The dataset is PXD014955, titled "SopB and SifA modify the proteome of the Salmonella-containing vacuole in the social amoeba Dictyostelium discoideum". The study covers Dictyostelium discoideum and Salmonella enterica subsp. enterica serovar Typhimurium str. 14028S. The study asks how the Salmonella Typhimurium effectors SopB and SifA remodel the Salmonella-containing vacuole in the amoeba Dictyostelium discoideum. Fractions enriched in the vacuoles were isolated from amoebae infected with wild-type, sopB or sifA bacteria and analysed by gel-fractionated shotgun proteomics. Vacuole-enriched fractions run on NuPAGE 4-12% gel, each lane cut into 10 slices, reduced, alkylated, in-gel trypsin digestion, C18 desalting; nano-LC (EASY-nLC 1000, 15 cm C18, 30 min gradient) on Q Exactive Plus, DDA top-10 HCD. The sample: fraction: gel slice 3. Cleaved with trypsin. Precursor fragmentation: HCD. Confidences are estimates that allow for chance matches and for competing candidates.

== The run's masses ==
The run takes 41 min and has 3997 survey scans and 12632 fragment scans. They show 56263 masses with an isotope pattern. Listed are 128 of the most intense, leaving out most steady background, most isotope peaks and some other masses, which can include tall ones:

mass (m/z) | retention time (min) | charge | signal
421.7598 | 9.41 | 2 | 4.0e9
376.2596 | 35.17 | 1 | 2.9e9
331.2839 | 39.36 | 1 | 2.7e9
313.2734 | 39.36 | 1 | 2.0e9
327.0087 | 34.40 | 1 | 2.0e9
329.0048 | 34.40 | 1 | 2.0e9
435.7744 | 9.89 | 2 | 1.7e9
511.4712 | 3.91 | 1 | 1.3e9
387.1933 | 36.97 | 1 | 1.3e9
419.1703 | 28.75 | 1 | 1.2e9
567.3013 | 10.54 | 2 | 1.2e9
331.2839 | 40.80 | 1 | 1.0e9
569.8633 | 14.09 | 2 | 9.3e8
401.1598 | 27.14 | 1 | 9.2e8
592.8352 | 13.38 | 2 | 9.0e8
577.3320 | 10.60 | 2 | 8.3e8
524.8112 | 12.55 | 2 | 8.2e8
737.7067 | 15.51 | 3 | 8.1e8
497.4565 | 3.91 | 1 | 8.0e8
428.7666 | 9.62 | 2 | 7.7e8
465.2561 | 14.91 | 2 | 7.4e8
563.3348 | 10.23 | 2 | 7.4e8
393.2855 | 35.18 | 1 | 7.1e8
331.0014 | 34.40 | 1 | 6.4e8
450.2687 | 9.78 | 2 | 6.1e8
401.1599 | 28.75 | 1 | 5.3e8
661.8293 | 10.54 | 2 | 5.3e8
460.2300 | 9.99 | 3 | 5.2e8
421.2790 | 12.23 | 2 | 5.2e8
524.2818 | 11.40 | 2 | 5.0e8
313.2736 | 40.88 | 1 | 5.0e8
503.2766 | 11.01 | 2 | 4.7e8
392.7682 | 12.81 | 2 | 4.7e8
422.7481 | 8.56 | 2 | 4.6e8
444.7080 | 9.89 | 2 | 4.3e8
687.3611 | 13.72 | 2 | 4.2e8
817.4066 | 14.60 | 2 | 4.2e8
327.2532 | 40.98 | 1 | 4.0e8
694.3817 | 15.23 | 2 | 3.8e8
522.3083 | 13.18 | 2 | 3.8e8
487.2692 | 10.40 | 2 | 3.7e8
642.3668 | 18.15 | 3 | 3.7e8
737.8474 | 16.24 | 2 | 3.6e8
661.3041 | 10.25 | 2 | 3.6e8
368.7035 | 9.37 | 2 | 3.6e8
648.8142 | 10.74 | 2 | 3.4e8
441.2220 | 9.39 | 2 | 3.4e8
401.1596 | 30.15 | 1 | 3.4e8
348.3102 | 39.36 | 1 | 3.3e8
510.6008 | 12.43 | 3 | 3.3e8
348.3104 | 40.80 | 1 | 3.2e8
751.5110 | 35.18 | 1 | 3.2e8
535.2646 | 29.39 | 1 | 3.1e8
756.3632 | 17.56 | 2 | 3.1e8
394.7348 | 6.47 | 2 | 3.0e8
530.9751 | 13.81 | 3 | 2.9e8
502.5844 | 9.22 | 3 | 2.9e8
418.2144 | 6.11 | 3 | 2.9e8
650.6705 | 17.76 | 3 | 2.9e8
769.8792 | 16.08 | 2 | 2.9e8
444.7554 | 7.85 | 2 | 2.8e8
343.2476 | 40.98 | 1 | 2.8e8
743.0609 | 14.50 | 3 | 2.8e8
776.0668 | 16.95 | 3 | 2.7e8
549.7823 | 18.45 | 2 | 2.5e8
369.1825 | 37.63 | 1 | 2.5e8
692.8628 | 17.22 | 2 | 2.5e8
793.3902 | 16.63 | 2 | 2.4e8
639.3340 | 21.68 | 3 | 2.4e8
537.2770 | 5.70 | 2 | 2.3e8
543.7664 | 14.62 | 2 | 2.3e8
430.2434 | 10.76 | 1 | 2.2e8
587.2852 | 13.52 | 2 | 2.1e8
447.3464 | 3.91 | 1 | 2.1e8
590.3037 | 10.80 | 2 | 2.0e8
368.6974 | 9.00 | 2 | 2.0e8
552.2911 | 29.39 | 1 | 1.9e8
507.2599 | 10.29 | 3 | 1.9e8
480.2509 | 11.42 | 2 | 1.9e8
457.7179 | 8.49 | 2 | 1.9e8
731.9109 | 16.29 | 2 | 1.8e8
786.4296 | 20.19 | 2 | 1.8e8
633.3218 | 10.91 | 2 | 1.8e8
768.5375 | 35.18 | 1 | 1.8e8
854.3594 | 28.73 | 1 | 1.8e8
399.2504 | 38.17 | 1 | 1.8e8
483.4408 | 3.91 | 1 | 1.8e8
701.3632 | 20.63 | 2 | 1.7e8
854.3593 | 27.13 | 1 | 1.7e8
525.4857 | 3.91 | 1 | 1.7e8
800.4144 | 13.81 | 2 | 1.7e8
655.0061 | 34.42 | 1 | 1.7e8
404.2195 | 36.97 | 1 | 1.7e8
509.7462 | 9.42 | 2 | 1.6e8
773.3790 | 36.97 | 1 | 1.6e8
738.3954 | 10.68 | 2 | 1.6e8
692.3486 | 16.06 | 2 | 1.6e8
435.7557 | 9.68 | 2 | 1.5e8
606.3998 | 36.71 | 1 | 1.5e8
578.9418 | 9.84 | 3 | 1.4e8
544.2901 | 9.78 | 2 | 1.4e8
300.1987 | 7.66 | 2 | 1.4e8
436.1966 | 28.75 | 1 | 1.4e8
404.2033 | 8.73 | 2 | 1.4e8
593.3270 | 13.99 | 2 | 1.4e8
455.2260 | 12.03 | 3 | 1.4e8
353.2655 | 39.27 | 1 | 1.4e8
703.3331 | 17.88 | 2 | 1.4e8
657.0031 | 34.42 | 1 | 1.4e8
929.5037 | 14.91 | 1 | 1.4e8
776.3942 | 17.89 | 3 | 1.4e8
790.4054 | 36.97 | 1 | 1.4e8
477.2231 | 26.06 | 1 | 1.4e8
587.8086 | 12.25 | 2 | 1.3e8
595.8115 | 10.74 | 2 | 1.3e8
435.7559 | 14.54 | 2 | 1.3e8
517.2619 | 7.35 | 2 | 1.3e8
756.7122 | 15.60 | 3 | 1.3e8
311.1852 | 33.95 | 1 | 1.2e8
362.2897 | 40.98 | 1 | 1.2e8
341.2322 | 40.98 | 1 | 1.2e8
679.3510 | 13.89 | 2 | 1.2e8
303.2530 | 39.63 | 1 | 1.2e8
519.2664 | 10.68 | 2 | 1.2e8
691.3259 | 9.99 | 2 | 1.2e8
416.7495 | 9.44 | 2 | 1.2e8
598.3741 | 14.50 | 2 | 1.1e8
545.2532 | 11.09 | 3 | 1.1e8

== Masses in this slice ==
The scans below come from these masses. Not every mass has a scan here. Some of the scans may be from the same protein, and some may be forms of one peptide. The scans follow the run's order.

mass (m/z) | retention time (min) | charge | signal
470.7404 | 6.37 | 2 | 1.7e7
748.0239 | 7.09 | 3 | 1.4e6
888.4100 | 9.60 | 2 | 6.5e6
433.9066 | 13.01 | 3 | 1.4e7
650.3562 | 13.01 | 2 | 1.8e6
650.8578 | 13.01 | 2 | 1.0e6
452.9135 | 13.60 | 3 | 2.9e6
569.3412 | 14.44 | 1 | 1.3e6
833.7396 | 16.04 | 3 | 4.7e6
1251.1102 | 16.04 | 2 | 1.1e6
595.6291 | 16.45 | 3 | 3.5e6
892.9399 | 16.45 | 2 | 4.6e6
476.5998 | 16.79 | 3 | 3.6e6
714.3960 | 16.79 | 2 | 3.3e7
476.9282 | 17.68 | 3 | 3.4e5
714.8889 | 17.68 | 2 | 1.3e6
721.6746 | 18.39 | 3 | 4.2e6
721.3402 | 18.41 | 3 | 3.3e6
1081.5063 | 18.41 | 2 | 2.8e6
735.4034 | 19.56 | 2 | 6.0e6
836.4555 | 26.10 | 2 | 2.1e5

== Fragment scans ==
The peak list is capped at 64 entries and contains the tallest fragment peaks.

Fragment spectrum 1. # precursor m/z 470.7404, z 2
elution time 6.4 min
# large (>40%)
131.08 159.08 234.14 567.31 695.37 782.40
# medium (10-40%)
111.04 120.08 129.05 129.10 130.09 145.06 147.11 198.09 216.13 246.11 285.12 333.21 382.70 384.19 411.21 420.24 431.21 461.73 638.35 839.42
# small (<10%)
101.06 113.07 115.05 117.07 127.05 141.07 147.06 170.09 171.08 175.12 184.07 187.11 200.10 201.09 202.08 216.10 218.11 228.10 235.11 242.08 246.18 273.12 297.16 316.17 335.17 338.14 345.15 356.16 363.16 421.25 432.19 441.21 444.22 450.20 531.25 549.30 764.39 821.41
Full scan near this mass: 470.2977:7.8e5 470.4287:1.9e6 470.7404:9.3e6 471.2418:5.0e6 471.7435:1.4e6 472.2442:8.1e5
Call: TGSGAFSVSK
Confidence: firm
Ion assignments:
ion	m/z
y1	147.11
y2	234.14
y3	333.21
y4	420.24
y5	567.31
y6	638.35
y7	695.37
y8	782.40
y9	839.42
b2	159.08
b3	246.11
y1-H2O	129.10
y1-NH3	130.09
y2-H2O	216.13
y5-H2O	549.30
y8-H2O	764.39
y8-H2O++	382.70
y9-H2O	821.41
y9-H2O++	411.21
b2-H2O	141.07
b3-H2O	228.10
b4-H2O	285.12
b5-H2O	356.16
a2	131.08
a3	218.11
prec-H2O++	461.73
internal GS-CO	117.07
internal GS-H2O	127.05
internal GS	145.06
internal GSG-H2O	184.07
internal SV	187.11
internal SGA-H2O	198.09
internal GSG	202.08
internal SGA	216.10
internal FS	235.11
internal GSGA	273.12
internal SGAF	363.16
immonium F	120.08

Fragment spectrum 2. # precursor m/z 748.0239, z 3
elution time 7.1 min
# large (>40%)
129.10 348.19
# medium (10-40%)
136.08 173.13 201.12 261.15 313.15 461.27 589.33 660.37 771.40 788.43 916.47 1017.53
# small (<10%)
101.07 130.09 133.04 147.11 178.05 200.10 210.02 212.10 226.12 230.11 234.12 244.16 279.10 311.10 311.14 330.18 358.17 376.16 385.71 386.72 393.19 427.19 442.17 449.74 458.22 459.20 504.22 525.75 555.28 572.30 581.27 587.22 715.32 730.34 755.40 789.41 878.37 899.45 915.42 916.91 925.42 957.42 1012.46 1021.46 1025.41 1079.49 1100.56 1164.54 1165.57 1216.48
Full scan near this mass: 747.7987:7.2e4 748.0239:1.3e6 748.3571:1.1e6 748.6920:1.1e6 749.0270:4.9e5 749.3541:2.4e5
Call: TVKPNTNC[Carbamidomethyl]YM[Oxidation]TQQAQISNK
Confidence: firm
Ion assignments:
ion	m/z
y1	147.11
y2	261.15
y3	348.19
y4	461.27
y5	589.33
y6	660.37
y7	788.43
y8	916.47
y9	1017.53
y16++	957.42
y17++	1021.46
b2	201.12
b7	755.40
b8	915.42
b8++	458.22
y1-H2O	129.10
y1-NH3	130.09
y3-H2O	330.18
y5-NH3	572.30
y7-NH3	771.40
y7-H2O++	385.71
y8-NH3	899.45
y8-H2O++	449.74
y10-CH4SO	1100.56
y16-CH4SO++	925.42
y17-H2O++	1012.46
a2	173.13
internal QA	200.10
internal PN	212.10
internal TQ	230.11
internal YM[Oxidation]	311.10
internal PNT	313.15
internal TQQ	358.17
internal PNTN	427.19
internal PNTNC[Carbamidomethyl]	587.22
immonium Q	101.07
immonium C(cam)	133.04
immonium Y	136.08

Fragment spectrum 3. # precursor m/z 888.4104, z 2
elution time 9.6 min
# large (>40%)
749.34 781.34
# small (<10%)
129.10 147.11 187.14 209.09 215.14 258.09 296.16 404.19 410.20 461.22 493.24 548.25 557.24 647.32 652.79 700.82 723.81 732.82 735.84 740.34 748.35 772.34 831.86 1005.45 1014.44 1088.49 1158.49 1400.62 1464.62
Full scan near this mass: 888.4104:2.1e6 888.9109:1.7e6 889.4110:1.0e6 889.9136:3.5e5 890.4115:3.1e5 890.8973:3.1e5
Call: LTPPTNM[Oxidation]PC[Carbamidomethyl]TVSGPC[Carbamidomethyl]K
Confidence: firm
Ion assignments:
ion	m/z
y1	147.11
y3	404.19
y4	461.22
y5	548.25
y6	647.32
y9	1005.45
y13	1464.62
y13++	732.82
y14++	781.34
y15++	831.86
b2	215.14
y1-H2O	129.10
y13-CH4SO	1400.62
y13-CH4SO++	700.82
y13-H2O++	723.81
y14-CH4SO++	749.34
y14-H2O++	772.34
a2	187.14
internal PC[Carbamidomethyl]	258.09
internal TPP	296.16
internal PPTN	410.20
internal PPTNM[Oxidation]	557.24

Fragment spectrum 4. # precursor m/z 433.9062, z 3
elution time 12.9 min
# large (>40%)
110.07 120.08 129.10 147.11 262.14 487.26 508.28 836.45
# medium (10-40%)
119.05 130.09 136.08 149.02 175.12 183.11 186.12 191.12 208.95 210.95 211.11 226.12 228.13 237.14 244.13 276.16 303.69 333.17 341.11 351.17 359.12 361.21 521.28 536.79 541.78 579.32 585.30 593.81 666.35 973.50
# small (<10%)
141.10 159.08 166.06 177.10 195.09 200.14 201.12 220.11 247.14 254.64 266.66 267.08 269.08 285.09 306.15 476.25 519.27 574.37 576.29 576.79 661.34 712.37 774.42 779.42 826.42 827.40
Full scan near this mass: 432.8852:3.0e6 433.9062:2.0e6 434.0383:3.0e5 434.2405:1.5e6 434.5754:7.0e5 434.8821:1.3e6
Call: LNVHGLSAFVDK
Confidence: firm
Ion assignments:
ion	m/z
y1	147.11
y2	262.14
y3	361.21
y4	508.28
y4++	254.64
y5	579.32
y6	666.35
y7	779.42
y8	836.45
y9	973.50
y9++	487.26
y10++	536.79
y11++	593.81
b2	228.13
b5	521.28
y1-H2O	129.10
y1-NH3	130.09
y2-H2O	244.13
y11-NH3++	585.30
b2-NH3	211.11
b8-H2O	774.42
a2	200.14
internal SA	159.08
internal LS-H2O	183.11
internal HG	195.09
internal LS	201.12
internal VH	237.14
internal FV	247.14
internal SAF	306.15
internal NVH	351.17
immonium H	110.07
immonium F	120.08

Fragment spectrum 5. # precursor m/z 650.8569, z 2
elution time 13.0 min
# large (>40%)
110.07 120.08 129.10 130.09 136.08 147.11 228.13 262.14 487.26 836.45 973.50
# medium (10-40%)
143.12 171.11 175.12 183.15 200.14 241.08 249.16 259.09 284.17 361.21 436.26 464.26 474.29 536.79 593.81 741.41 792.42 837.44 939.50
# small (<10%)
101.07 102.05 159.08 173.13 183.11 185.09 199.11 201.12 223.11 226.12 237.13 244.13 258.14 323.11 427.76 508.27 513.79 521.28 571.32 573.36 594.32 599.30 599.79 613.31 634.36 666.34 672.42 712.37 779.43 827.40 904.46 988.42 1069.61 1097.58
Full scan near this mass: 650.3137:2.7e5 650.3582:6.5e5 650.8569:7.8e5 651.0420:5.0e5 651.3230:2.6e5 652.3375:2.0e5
Call: LNVHGLSAFVDK via the M+1 peak
Confidence: firm
Ion assignments:
ion	m/z
y1	147.11
y2	262.14
y3	361.21
y4	508.27
y6	666.34
y7	779.43
y8	836.45
y9	973.50
y9++	487.26
y10++	536.79
y11++	593.81
b2	228.13
b4	464.26
b5	521.28
b6	634.36
b8	792.42
b9	939.50
y1-H2O	129.10
y1-NH3	130.09
y2-H2O	244.13
a2	200.14
a4	436.26
internal GL-CO	143.12
internal SA	159.08
internal GL	171.11
internal LS-CO	173.13
internal LS-H2O	183.11
internal LS	201.12
internal VH	237.13
internal GLS	258.14
immonium H	110.07
immonium F	120.08

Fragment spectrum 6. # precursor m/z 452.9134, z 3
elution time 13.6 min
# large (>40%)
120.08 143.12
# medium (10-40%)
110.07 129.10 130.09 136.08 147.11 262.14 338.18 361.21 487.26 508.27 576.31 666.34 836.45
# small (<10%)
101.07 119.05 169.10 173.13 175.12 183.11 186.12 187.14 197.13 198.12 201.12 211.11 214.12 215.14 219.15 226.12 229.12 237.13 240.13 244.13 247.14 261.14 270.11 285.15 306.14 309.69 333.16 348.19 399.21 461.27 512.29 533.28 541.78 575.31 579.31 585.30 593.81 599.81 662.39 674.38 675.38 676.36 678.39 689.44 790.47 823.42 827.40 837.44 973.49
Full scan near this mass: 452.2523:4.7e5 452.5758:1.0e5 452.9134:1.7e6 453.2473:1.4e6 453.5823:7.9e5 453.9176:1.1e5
Against scan 4, this peptide measures about 57.02 Da heavier. The peaks in common include scan 4's y2, y3, y4, y5, y6, y8, y9++ and y11++. Shifted by that mass: scan 4's b2 to 285.15.
Call: [Carbamidomethyl]-LNVHGLSAFVDK
Confidence: good
Ion assignments:
ion	m/z
y1	147.11
y2	262.14
y3	361.21
y4	508.27
y5	579.31
y6	666.34
y8	836.45
y9++	487.26
y11++	593.81
b2	285.15
b4++	261.14
y1-H2O	129.10
y1-NH3	130.09
y2-H2O	244.13
y11-NH3++	585.30
a1	143.12
internal LS-CO	173.13
internal LS-H2O	183.11
internal NV-CO	186.12
internal LS	201.12
internal NV	214.12
internal FV-CO	219.15
internal VH	237.13
internal FV	247.14
internal SAF	306.14
immonium H	110.07
immonium F	120.08

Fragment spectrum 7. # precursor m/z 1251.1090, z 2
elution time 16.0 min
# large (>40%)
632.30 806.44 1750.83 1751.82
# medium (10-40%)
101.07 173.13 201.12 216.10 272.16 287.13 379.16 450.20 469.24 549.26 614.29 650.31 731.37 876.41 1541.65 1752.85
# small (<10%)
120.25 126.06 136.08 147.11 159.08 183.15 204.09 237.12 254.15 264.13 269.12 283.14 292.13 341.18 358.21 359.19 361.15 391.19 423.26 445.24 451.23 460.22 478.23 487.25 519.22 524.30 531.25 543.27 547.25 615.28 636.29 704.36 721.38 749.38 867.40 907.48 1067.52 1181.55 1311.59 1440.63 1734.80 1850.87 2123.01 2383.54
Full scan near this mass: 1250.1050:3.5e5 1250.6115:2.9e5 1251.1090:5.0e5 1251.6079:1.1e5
Call: SIASQYVPITEEN[Deamidated]C[Carbamidomethyl]TPGQTYIK via the M+1 peak
Confidence: good
Ion assignments:
ion	m/z
y1	147.11
y3	423.26
y4	524.30
y7	806.44
y8	907.48
y9	1067.52
y11	1311.59
y12	1440.63
y15	1751.82
y15++	876.41
y16	1850.87
b2	201.12
b3	272.16
b4	359.19
b5	487.25
b6	650.31
b7	749.38
y15-NH3	1734.80
y15-H2O++	867.40
b3-H2O	254.15
b4-H2O	341.18
b5-H2O	469.24
b6-H2O	632.30
b7-H2O	731.37
a2	173.13
internal AS	159.08
internal SQ	216.10
internal QY-CO	264.13
internal ASQ-H2O	269.12
internal PGQ	283.14
internal ASQ	287.13
internal QY	292.13
internal SQY-H2O	361.15
internal SQY	379.16
internal QYV	391.19
internal ASQY	450.20
internal SQYV	478.23
internal PGQTY	547.25
immonium Q	101.07
immonium Y	136.08

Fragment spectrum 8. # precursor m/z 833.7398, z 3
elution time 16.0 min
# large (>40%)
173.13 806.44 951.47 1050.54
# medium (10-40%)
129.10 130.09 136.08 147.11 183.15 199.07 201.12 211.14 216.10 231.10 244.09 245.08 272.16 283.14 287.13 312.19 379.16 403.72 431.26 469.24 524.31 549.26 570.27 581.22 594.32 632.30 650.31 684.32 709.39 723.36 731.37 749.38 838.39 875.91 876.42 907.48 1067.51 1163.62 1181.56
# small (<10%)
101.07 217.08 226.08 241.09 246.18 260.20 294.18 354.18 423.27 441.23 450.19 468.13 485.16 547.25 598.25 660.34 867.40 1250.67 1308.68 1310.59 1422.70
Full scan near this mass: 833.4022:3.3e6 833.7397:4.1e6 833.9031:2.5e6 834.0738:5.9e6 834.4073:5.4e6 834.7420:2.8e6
Call: SIASQYVPITEENC[Carbamidomethyl]TPGQTYIK
Confidence: firm
Ion assignments:
ion	m/z
y1	147.11
y2	260.20
y4	524.31
y6	709.39
y7	806.44
y7++	403.72
y8	907.48
y9	1067.51
y10	1181.56
y11	1310.59
y15++	875.91
b2	201.12
b3	272.16
b6	650.31
b7	749.38
y1-H2O	129.10
y1-NH3	130.09
y15-NH3++	867.40
b5-H2O	469.24
b6-H2O	632.30
b7-H2O	731.37
a2	173.13
internal PI-CO	183.15
internal PI	211.14
internal SQ	216.10
internal EN-H2O	226.08
internal TE	231.10
internal EN	244.09
internal PGQ	283.14
internal ASQ	287.13
internal PIT-H2O	294.18
internal PIT	312.19
internal SQY	379.16
internal PITE	441.23
internal ASQY	450.19
internal PGQTY	547.25
internal PITEE	570.27
internal PITEEN	684.32
immonium Q	101.07
immonium Y	136.08
y15++ isotope	876.42

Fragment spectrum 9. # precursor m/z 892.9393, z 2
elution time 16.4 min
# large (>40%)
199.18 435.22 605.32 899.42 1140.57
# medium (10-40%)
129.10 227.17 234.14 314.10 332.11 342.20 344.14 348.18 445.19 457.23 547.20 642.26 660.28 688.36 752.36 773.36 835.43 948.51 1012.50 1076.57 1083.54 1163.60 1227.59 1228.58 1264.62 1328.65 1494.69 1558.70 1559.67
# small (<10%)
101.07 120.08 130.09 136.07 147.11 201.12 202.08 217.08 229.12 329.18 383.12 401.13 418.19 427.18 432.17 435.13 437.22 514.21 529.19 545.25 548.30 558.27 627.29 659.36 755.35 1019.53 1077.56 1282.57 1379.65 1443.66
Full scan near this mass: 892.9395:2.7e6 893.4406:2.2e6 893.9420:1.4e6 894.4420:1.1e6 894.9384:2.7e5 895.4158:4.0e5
Call: ILDDTSGAIFM[Oxidation]GISNSK
Confidence: firm
Ion assignments:
ion	m/z
y1	147.11
y2	234.14
y3	348.18
y4	435.22
y5	548.30
y6	605.32
y7	752.36
y8	899.42
y9	1012.50
y10	1083.54
y11	1140.57
y12	1227.59
y13	1328.65
y14	1443.66
y15	1558.70
b2	227.17
b3	342.20
b4	457.23
b5	558.27
b8	773.36
y1-H2O	129.10
y1-NH3	130.09
y4-NH3	418.19
y7-CH4SO	688.36
y8-CH4SO	835.43
y9-CH4SO	948.51
y11-CH4SO	1076.57
y12-CH4SO	1163.60
y15-CH4SO	1494.69
b6-H2O	627.29
b8-H2O	755.35
a2	199.18
internal IS	201.12
internal SN	202.08
internal DT	217.08
internal LD	229.12
internal DDT-H2O	314.10
internal SGAI	329.18
internal DDT	332.11
internal LDD	344.14
internal LDDT	445.19
immonium F	120.08

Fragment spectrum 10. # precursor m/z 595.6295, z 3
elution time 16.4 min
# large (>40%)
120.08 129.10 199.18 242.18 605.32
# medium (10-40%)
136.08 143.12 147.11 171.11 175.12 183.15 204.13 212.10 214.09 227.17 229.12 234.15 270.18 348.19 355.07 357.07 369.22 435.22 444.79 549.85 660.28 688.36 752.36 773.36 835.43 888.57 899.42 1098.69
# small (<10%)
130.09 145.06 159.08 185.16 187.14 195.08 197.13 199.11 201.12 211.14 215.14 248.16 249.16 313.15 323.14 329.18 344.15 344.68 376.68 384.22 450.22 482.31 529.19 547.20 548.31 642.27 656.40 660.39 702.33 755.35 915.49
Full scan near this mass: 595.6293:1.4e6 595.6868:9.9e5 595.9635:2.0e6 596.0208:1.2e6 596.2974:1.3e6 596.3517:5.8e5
The same neutral mass as scan 9, at another charge and at about the same time. The peaks in common include scan 9's y1, y2, y3, y4, y5, y6, y7 and y8.
Call: ILDDTSGAIFM[Oxidation]GISNSK
Confidence: firm
Ion assignments:
ion	m/z
y1	147.11
y2	234.15
y3	348.19
y4	435.22
y5	548.31
y6	605.32
y7	752.36
y7++	376.68
y8	899.42
y8++	450.22
b2	227.17
b7	702.33
b8	773.36
y1-H2O	129.10
y1-NH3	130.09
y7-CH4SO	688.36
y7-CH4SO++	344.68
y8-CH4SO	835.43
b8-H2O	755.35
a2	199.18
internal SGAI	329.18
internal LDD	344.15
immonium F	120.08

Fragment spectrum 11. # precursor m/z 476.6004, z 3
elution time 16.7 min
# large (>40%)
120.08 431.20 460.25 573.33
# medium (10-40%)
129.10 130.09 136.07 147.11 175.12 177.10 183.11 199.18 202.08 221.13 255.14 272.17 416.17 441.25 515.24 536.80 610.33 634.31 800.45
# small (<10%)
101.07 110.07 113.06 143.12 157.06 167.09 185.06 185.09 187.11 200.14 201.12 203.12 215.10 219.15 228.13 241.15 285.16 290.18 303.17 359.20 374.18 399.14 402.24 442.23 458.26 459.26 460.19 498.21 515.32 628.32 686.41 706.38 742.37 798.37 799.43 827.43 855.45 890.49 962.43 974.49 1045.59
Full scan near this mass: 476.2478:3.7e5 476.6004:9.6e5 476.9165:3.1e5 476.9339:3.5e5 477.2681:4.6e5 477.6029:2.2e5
Call: SNVDVINIITSPR
Confidence: firm
Ion assignments:
ion	m/z
y1	175.12
y2	272.17
y3	359.20
y4	460.25
y5	573.33
y6	686.41
y7	800.45
b2	202.08
b4	416.17
b5	515.24
b6	628.32
b7	742.37
b8	855.45
y2-NH3	255.14
y4-H2O	442.23
b2-NH3	185.06
b4-NH3	399.14
b5-NH3	498.21

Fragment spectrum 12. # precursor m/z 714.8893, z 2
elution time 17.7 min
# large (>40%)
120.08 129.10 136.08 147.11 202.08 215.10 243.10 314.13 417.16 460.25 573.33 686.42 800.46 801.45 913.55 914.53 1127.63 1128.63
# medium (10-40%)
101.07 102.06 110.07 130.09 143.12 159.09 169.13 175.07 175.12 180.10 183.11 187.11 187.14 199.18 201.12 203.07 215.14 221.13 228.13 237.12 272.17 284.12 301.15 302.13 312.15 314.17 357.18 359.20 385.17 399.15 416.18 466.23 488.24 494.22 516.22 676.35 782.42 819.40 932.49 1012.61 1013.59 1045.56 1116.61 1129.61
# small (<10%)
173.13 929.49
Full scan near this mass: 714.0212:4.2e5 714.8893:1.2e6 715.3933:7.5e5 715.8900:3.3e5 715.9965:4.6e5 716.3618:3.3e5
Compared with scan 11, this peptide measures about 0.98 Da heavier. Recurring here: scan 11's y1, y2, y3, y4, y5, y6 and y7. Shifted by that mass: that scan's b2 to 203.07, b4 to 417.16, b5 to 516.22.
Call: SN[Deamidated]VDVINIITSPR
Confidence: good
Ion assignments:
ion	m/z
y1	175.12
y2	272.17
y3	359.20
y4	460.25
y5	573.33
y6	686.42
y7	800.46
y8	913.55
y9	1012.61
y10	1127.63
b2	203.07
b3	302.13
b4	417.16
b5	516.22
b3-H2O	284.12
b4-H2O	399.15
a2	175.07
a5	488.24
internal VDV	314.17
y10 isotope	1128.63

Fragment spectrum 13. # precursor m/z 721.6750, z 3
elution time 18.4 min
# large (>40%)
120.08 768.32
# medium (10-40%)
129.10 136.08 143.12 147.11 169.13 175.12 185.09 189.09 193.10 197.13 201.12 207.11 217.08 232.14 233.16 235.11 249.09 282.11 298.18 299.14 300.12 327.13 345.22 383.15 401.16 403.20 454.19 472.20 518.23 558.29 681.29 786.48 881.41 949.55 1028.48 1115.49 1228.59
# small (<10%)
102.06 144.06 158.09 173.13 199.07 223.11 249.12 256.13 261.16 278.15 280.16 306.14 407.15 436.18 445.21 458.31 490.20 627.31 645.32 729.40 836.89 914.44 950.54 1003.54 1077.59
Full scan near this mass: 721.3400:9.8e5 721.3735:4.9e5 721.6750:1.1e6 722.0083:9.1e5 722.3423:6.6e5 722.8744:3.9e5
Call: DTTTAPVTM[Oxidation]LSFISYDNGGR via the M+1 peak
Confidence: firm
Ion assignments:
ion	m/z
y1	175.12
y2	232.14
y4	403.20
y5	518.23
y6	681.29
y7	768.32
y8	881.41
y9	1028.48
y11	1228.59
y15++	836.89
b2	217.08
b5	490.20
y1-NH3	158.09
b2-H2O	199.07
b3-H2O	300.12
b4-H2O	401.16
b5-H2O	472.20
a2	189.09
internal PV-CO	169.13
internal VT-CO	173.13
internal PV	197.13
internal VT	201.12
internal SF-CO	207.11
internal FI-CO	233.16
internal SF	235.11
internal TM[Oxidation]	249.09
internal FI	261.16
internal PVT-H2O	280.16
internal PVT	298.18
internal PVTM[Oxidation]	445.21
internal PVTM[Oxidation]L	558.29
internal PVTM[Oxidation]LS	645.32
immonium F	120.08
immonium Y	136.08

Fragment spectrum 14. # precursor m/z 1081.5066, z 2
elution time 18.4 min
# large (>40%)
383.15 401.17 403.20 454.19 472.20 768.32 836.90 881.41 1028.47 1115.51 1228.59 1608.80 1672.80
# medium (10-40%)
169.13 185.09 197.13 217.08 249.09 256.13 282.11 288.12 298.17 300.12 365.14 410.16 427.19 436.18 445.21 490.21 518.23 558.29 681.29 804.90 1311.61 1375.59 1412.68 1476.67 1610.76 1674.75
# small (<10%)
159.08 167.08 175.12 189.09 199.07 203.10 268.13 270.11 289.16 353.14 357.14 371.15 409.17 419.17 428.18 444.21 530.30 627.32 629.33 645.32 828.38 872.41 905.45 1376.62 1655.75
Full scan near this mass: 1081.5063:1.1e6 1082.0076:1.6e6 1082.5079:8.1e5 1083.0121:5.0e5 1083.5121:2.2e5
Call: DTTTAPVTM[Oxidation]LSFISYDNGGR
Confidence: firm
Ion assignments:
ion	m/z
y1	175.12
y3	289.16
y4	403.20
y5	518.23
y6	681.29
y7	768.32
y8	881.41
y9	1028.47
y10	1115.51
y11	1228.59
y13	1476.67
y15	1672.80
y15++	836.90
y16++	872.41
b2	217.08
b4	419.17
b5	490.21
y13-CH4SO	1412.68
y15-CH4SO	1608.80
y15-NH3	1655.75
y15-CH4SO++	804.90
y15-NH3++	828.38
b2-H2O	199.07
b3-H2O	300.12
b4-H2O	401.17
b5-H2O	472.20
a2	189.09
internal PV-CO	169.13
internal TT-H2O	185.09
internal PV	197.13
internal TT	203.10
internal TM[Oxidation]	249.09
internal PVT	298.17
internal PVTM[Oxidation]	445.21
internal PVTM[Oxidation]L	558.29
internal PVTM[Oxidation]LS	645.32

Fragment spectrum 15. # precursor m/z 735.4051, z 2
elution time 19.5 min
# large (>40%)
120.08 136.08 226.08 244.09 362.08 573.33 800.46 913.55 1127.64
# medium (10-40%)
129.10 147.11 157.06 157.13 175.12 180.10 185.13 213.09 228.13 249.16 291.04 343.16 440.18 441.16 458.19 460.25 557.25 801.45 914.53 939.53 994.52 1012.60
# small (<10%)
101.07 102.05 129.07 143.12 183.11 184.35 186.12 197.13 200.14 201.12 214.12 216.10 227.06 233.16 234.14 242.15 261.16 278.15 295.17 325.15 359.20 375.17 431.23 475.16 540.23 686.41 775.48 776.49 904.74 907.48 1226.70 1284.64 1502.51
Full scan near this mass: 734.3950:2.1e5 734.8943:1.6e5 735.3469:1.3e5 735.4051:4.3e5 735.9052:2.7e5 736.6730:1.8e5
Against scan 11, this peptide measures about 42.02 Da heavier. The peaks in common include that scan's y1, y3, y4, y5, y6 and y7. Shifted by that mass: scan 11's b2 to 244.09, b4 to 458.19, b5 to 557.25.
Call: [Acetyl]-SNVDVINIITSPR
Confidence: tentative
Ion assignments:
ion	m/z
y1	175.12
y3	359.20
y4	460.25
y5	573.33
y6	686.41
y7	800.46
y8	913.55
y9	1012.60
y10	1127.64
y11	1226.70
b2	244.09
b3	343.16
b4	458.19
b5	557.25
b2-H2O	226.08
b2-NH3	227.06
b3-H2O	325.15
b4-H2O	440.18
b4-NH3	441.16
b5-NH3	540.23
a1	102.05
a2	216.10
internal NV-CO	186.12
internal IN-CO	200.14
internal NV	214.12
internal IN	228.13

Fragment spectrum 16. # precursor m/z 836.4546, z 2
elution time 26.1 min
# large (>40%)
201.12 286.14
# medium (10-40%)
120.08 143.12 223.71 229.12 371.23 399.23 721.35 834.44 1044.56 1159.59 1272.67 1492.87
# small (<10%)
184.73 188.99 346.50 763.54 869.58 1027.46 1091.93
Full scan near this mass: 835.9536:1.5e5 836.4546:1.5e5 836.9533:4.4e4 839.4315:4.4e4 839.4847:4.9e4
Call: DLGIIDPLLSVIC[Carbamidomethyl]DK via the M+1 peak
Confidence: firm
Ion assignments:
ion	m/z
y6	721.35
y7	834.44
y9	1044.56
y10	1159.59
y11	1272.67
b2	229.12
b3	286.14
b4	399.23
a2	201.12
a4	371.23

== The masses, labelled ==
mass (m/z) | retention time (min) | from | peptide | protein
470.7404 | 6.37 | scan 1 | TGSGAFSVSK | sort1
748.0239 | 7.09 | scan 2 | TVKPNTNC[Carbamidomethyl]YM[Oxidation]TQQAQISNK | sort1
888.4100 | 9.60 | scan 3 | LTPPTNM[Oxidation]PC[Carbamidomethyl]TVSGPC[Carbamidomethyl]K | sort1
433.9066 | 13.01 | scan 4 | LNVHGLSAFVDK | sort1
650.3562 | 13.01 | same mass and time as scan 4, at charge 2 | LNVHGLSAFVDK | sort1
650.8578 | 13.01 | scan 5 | LNVHGLSAFVDK via the M+1 peak | sort1
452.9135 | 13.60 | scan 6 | [Carbamidomethyl]-LNVHGLSAFVDK | sort1
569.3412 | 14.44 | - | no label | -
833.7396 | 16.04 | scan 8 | SIASQYVPITEENC[Carbamidomethyl]TPGQTYIK | sort1
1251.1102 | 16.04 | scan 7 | SIASQYVPITEEN[Deamidated]C[Carbamidomethyl]TPGQTYIK via the M+1 peak | sort1
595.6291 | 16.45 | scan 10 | ILDDTSGAIFM[Oxidation]GISNSK | sort1
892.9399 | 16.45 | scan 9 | ILDDTSGAIFM[Oxidation]GISNSK | sort1
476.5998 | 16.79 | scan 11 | SNVDVINIITSPR | sort1
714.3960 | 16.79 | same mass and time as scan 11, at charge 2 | SNVDVINIITSPR | sort1
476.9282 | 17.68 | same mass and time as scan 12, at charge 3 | SN[Deamidated]VDVINIITSPR | sort1
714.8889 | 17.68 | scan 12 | SN[Deamidated]VDVINIITSPR | sort1
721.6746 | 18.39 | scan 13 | DTTTAPVTM[Oxidation]LSFISYDNGGR via the M+1 peak | sort1
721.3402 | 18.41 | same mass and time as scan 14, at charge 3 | DTTTAPVTM[Oxidation]LSFISYDNGGR | sort1
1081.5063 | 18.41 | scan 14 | DTTTAPVTM[Oxidation]LSFISYDNGGR | sort1
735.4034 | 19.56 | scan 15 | [Acetyl]-SNVDVINIITSPR (uncertain) | sort1, if the peptide is right
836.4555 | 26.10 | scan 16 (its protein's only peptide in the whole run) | DLGIIDPLLSVIC[Carbamidomethyl]DK via the M+1 peak | Uncharacterized protein (Q54VB5) (rests on one peptide)

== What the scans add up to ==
- Scans 1, 2, 3, 4, 5, 6, 7, 8, 9, 10, 11, 12, 13 and 14: 8 peptides of PDZ domain-containing protein (sort1, Q54GL5). These scans cover residues 199-208, 279-295, 354-373, 377-404, 502-514, 568-586 and 631-652 of its 771 residues. Scan 15 may belong here too.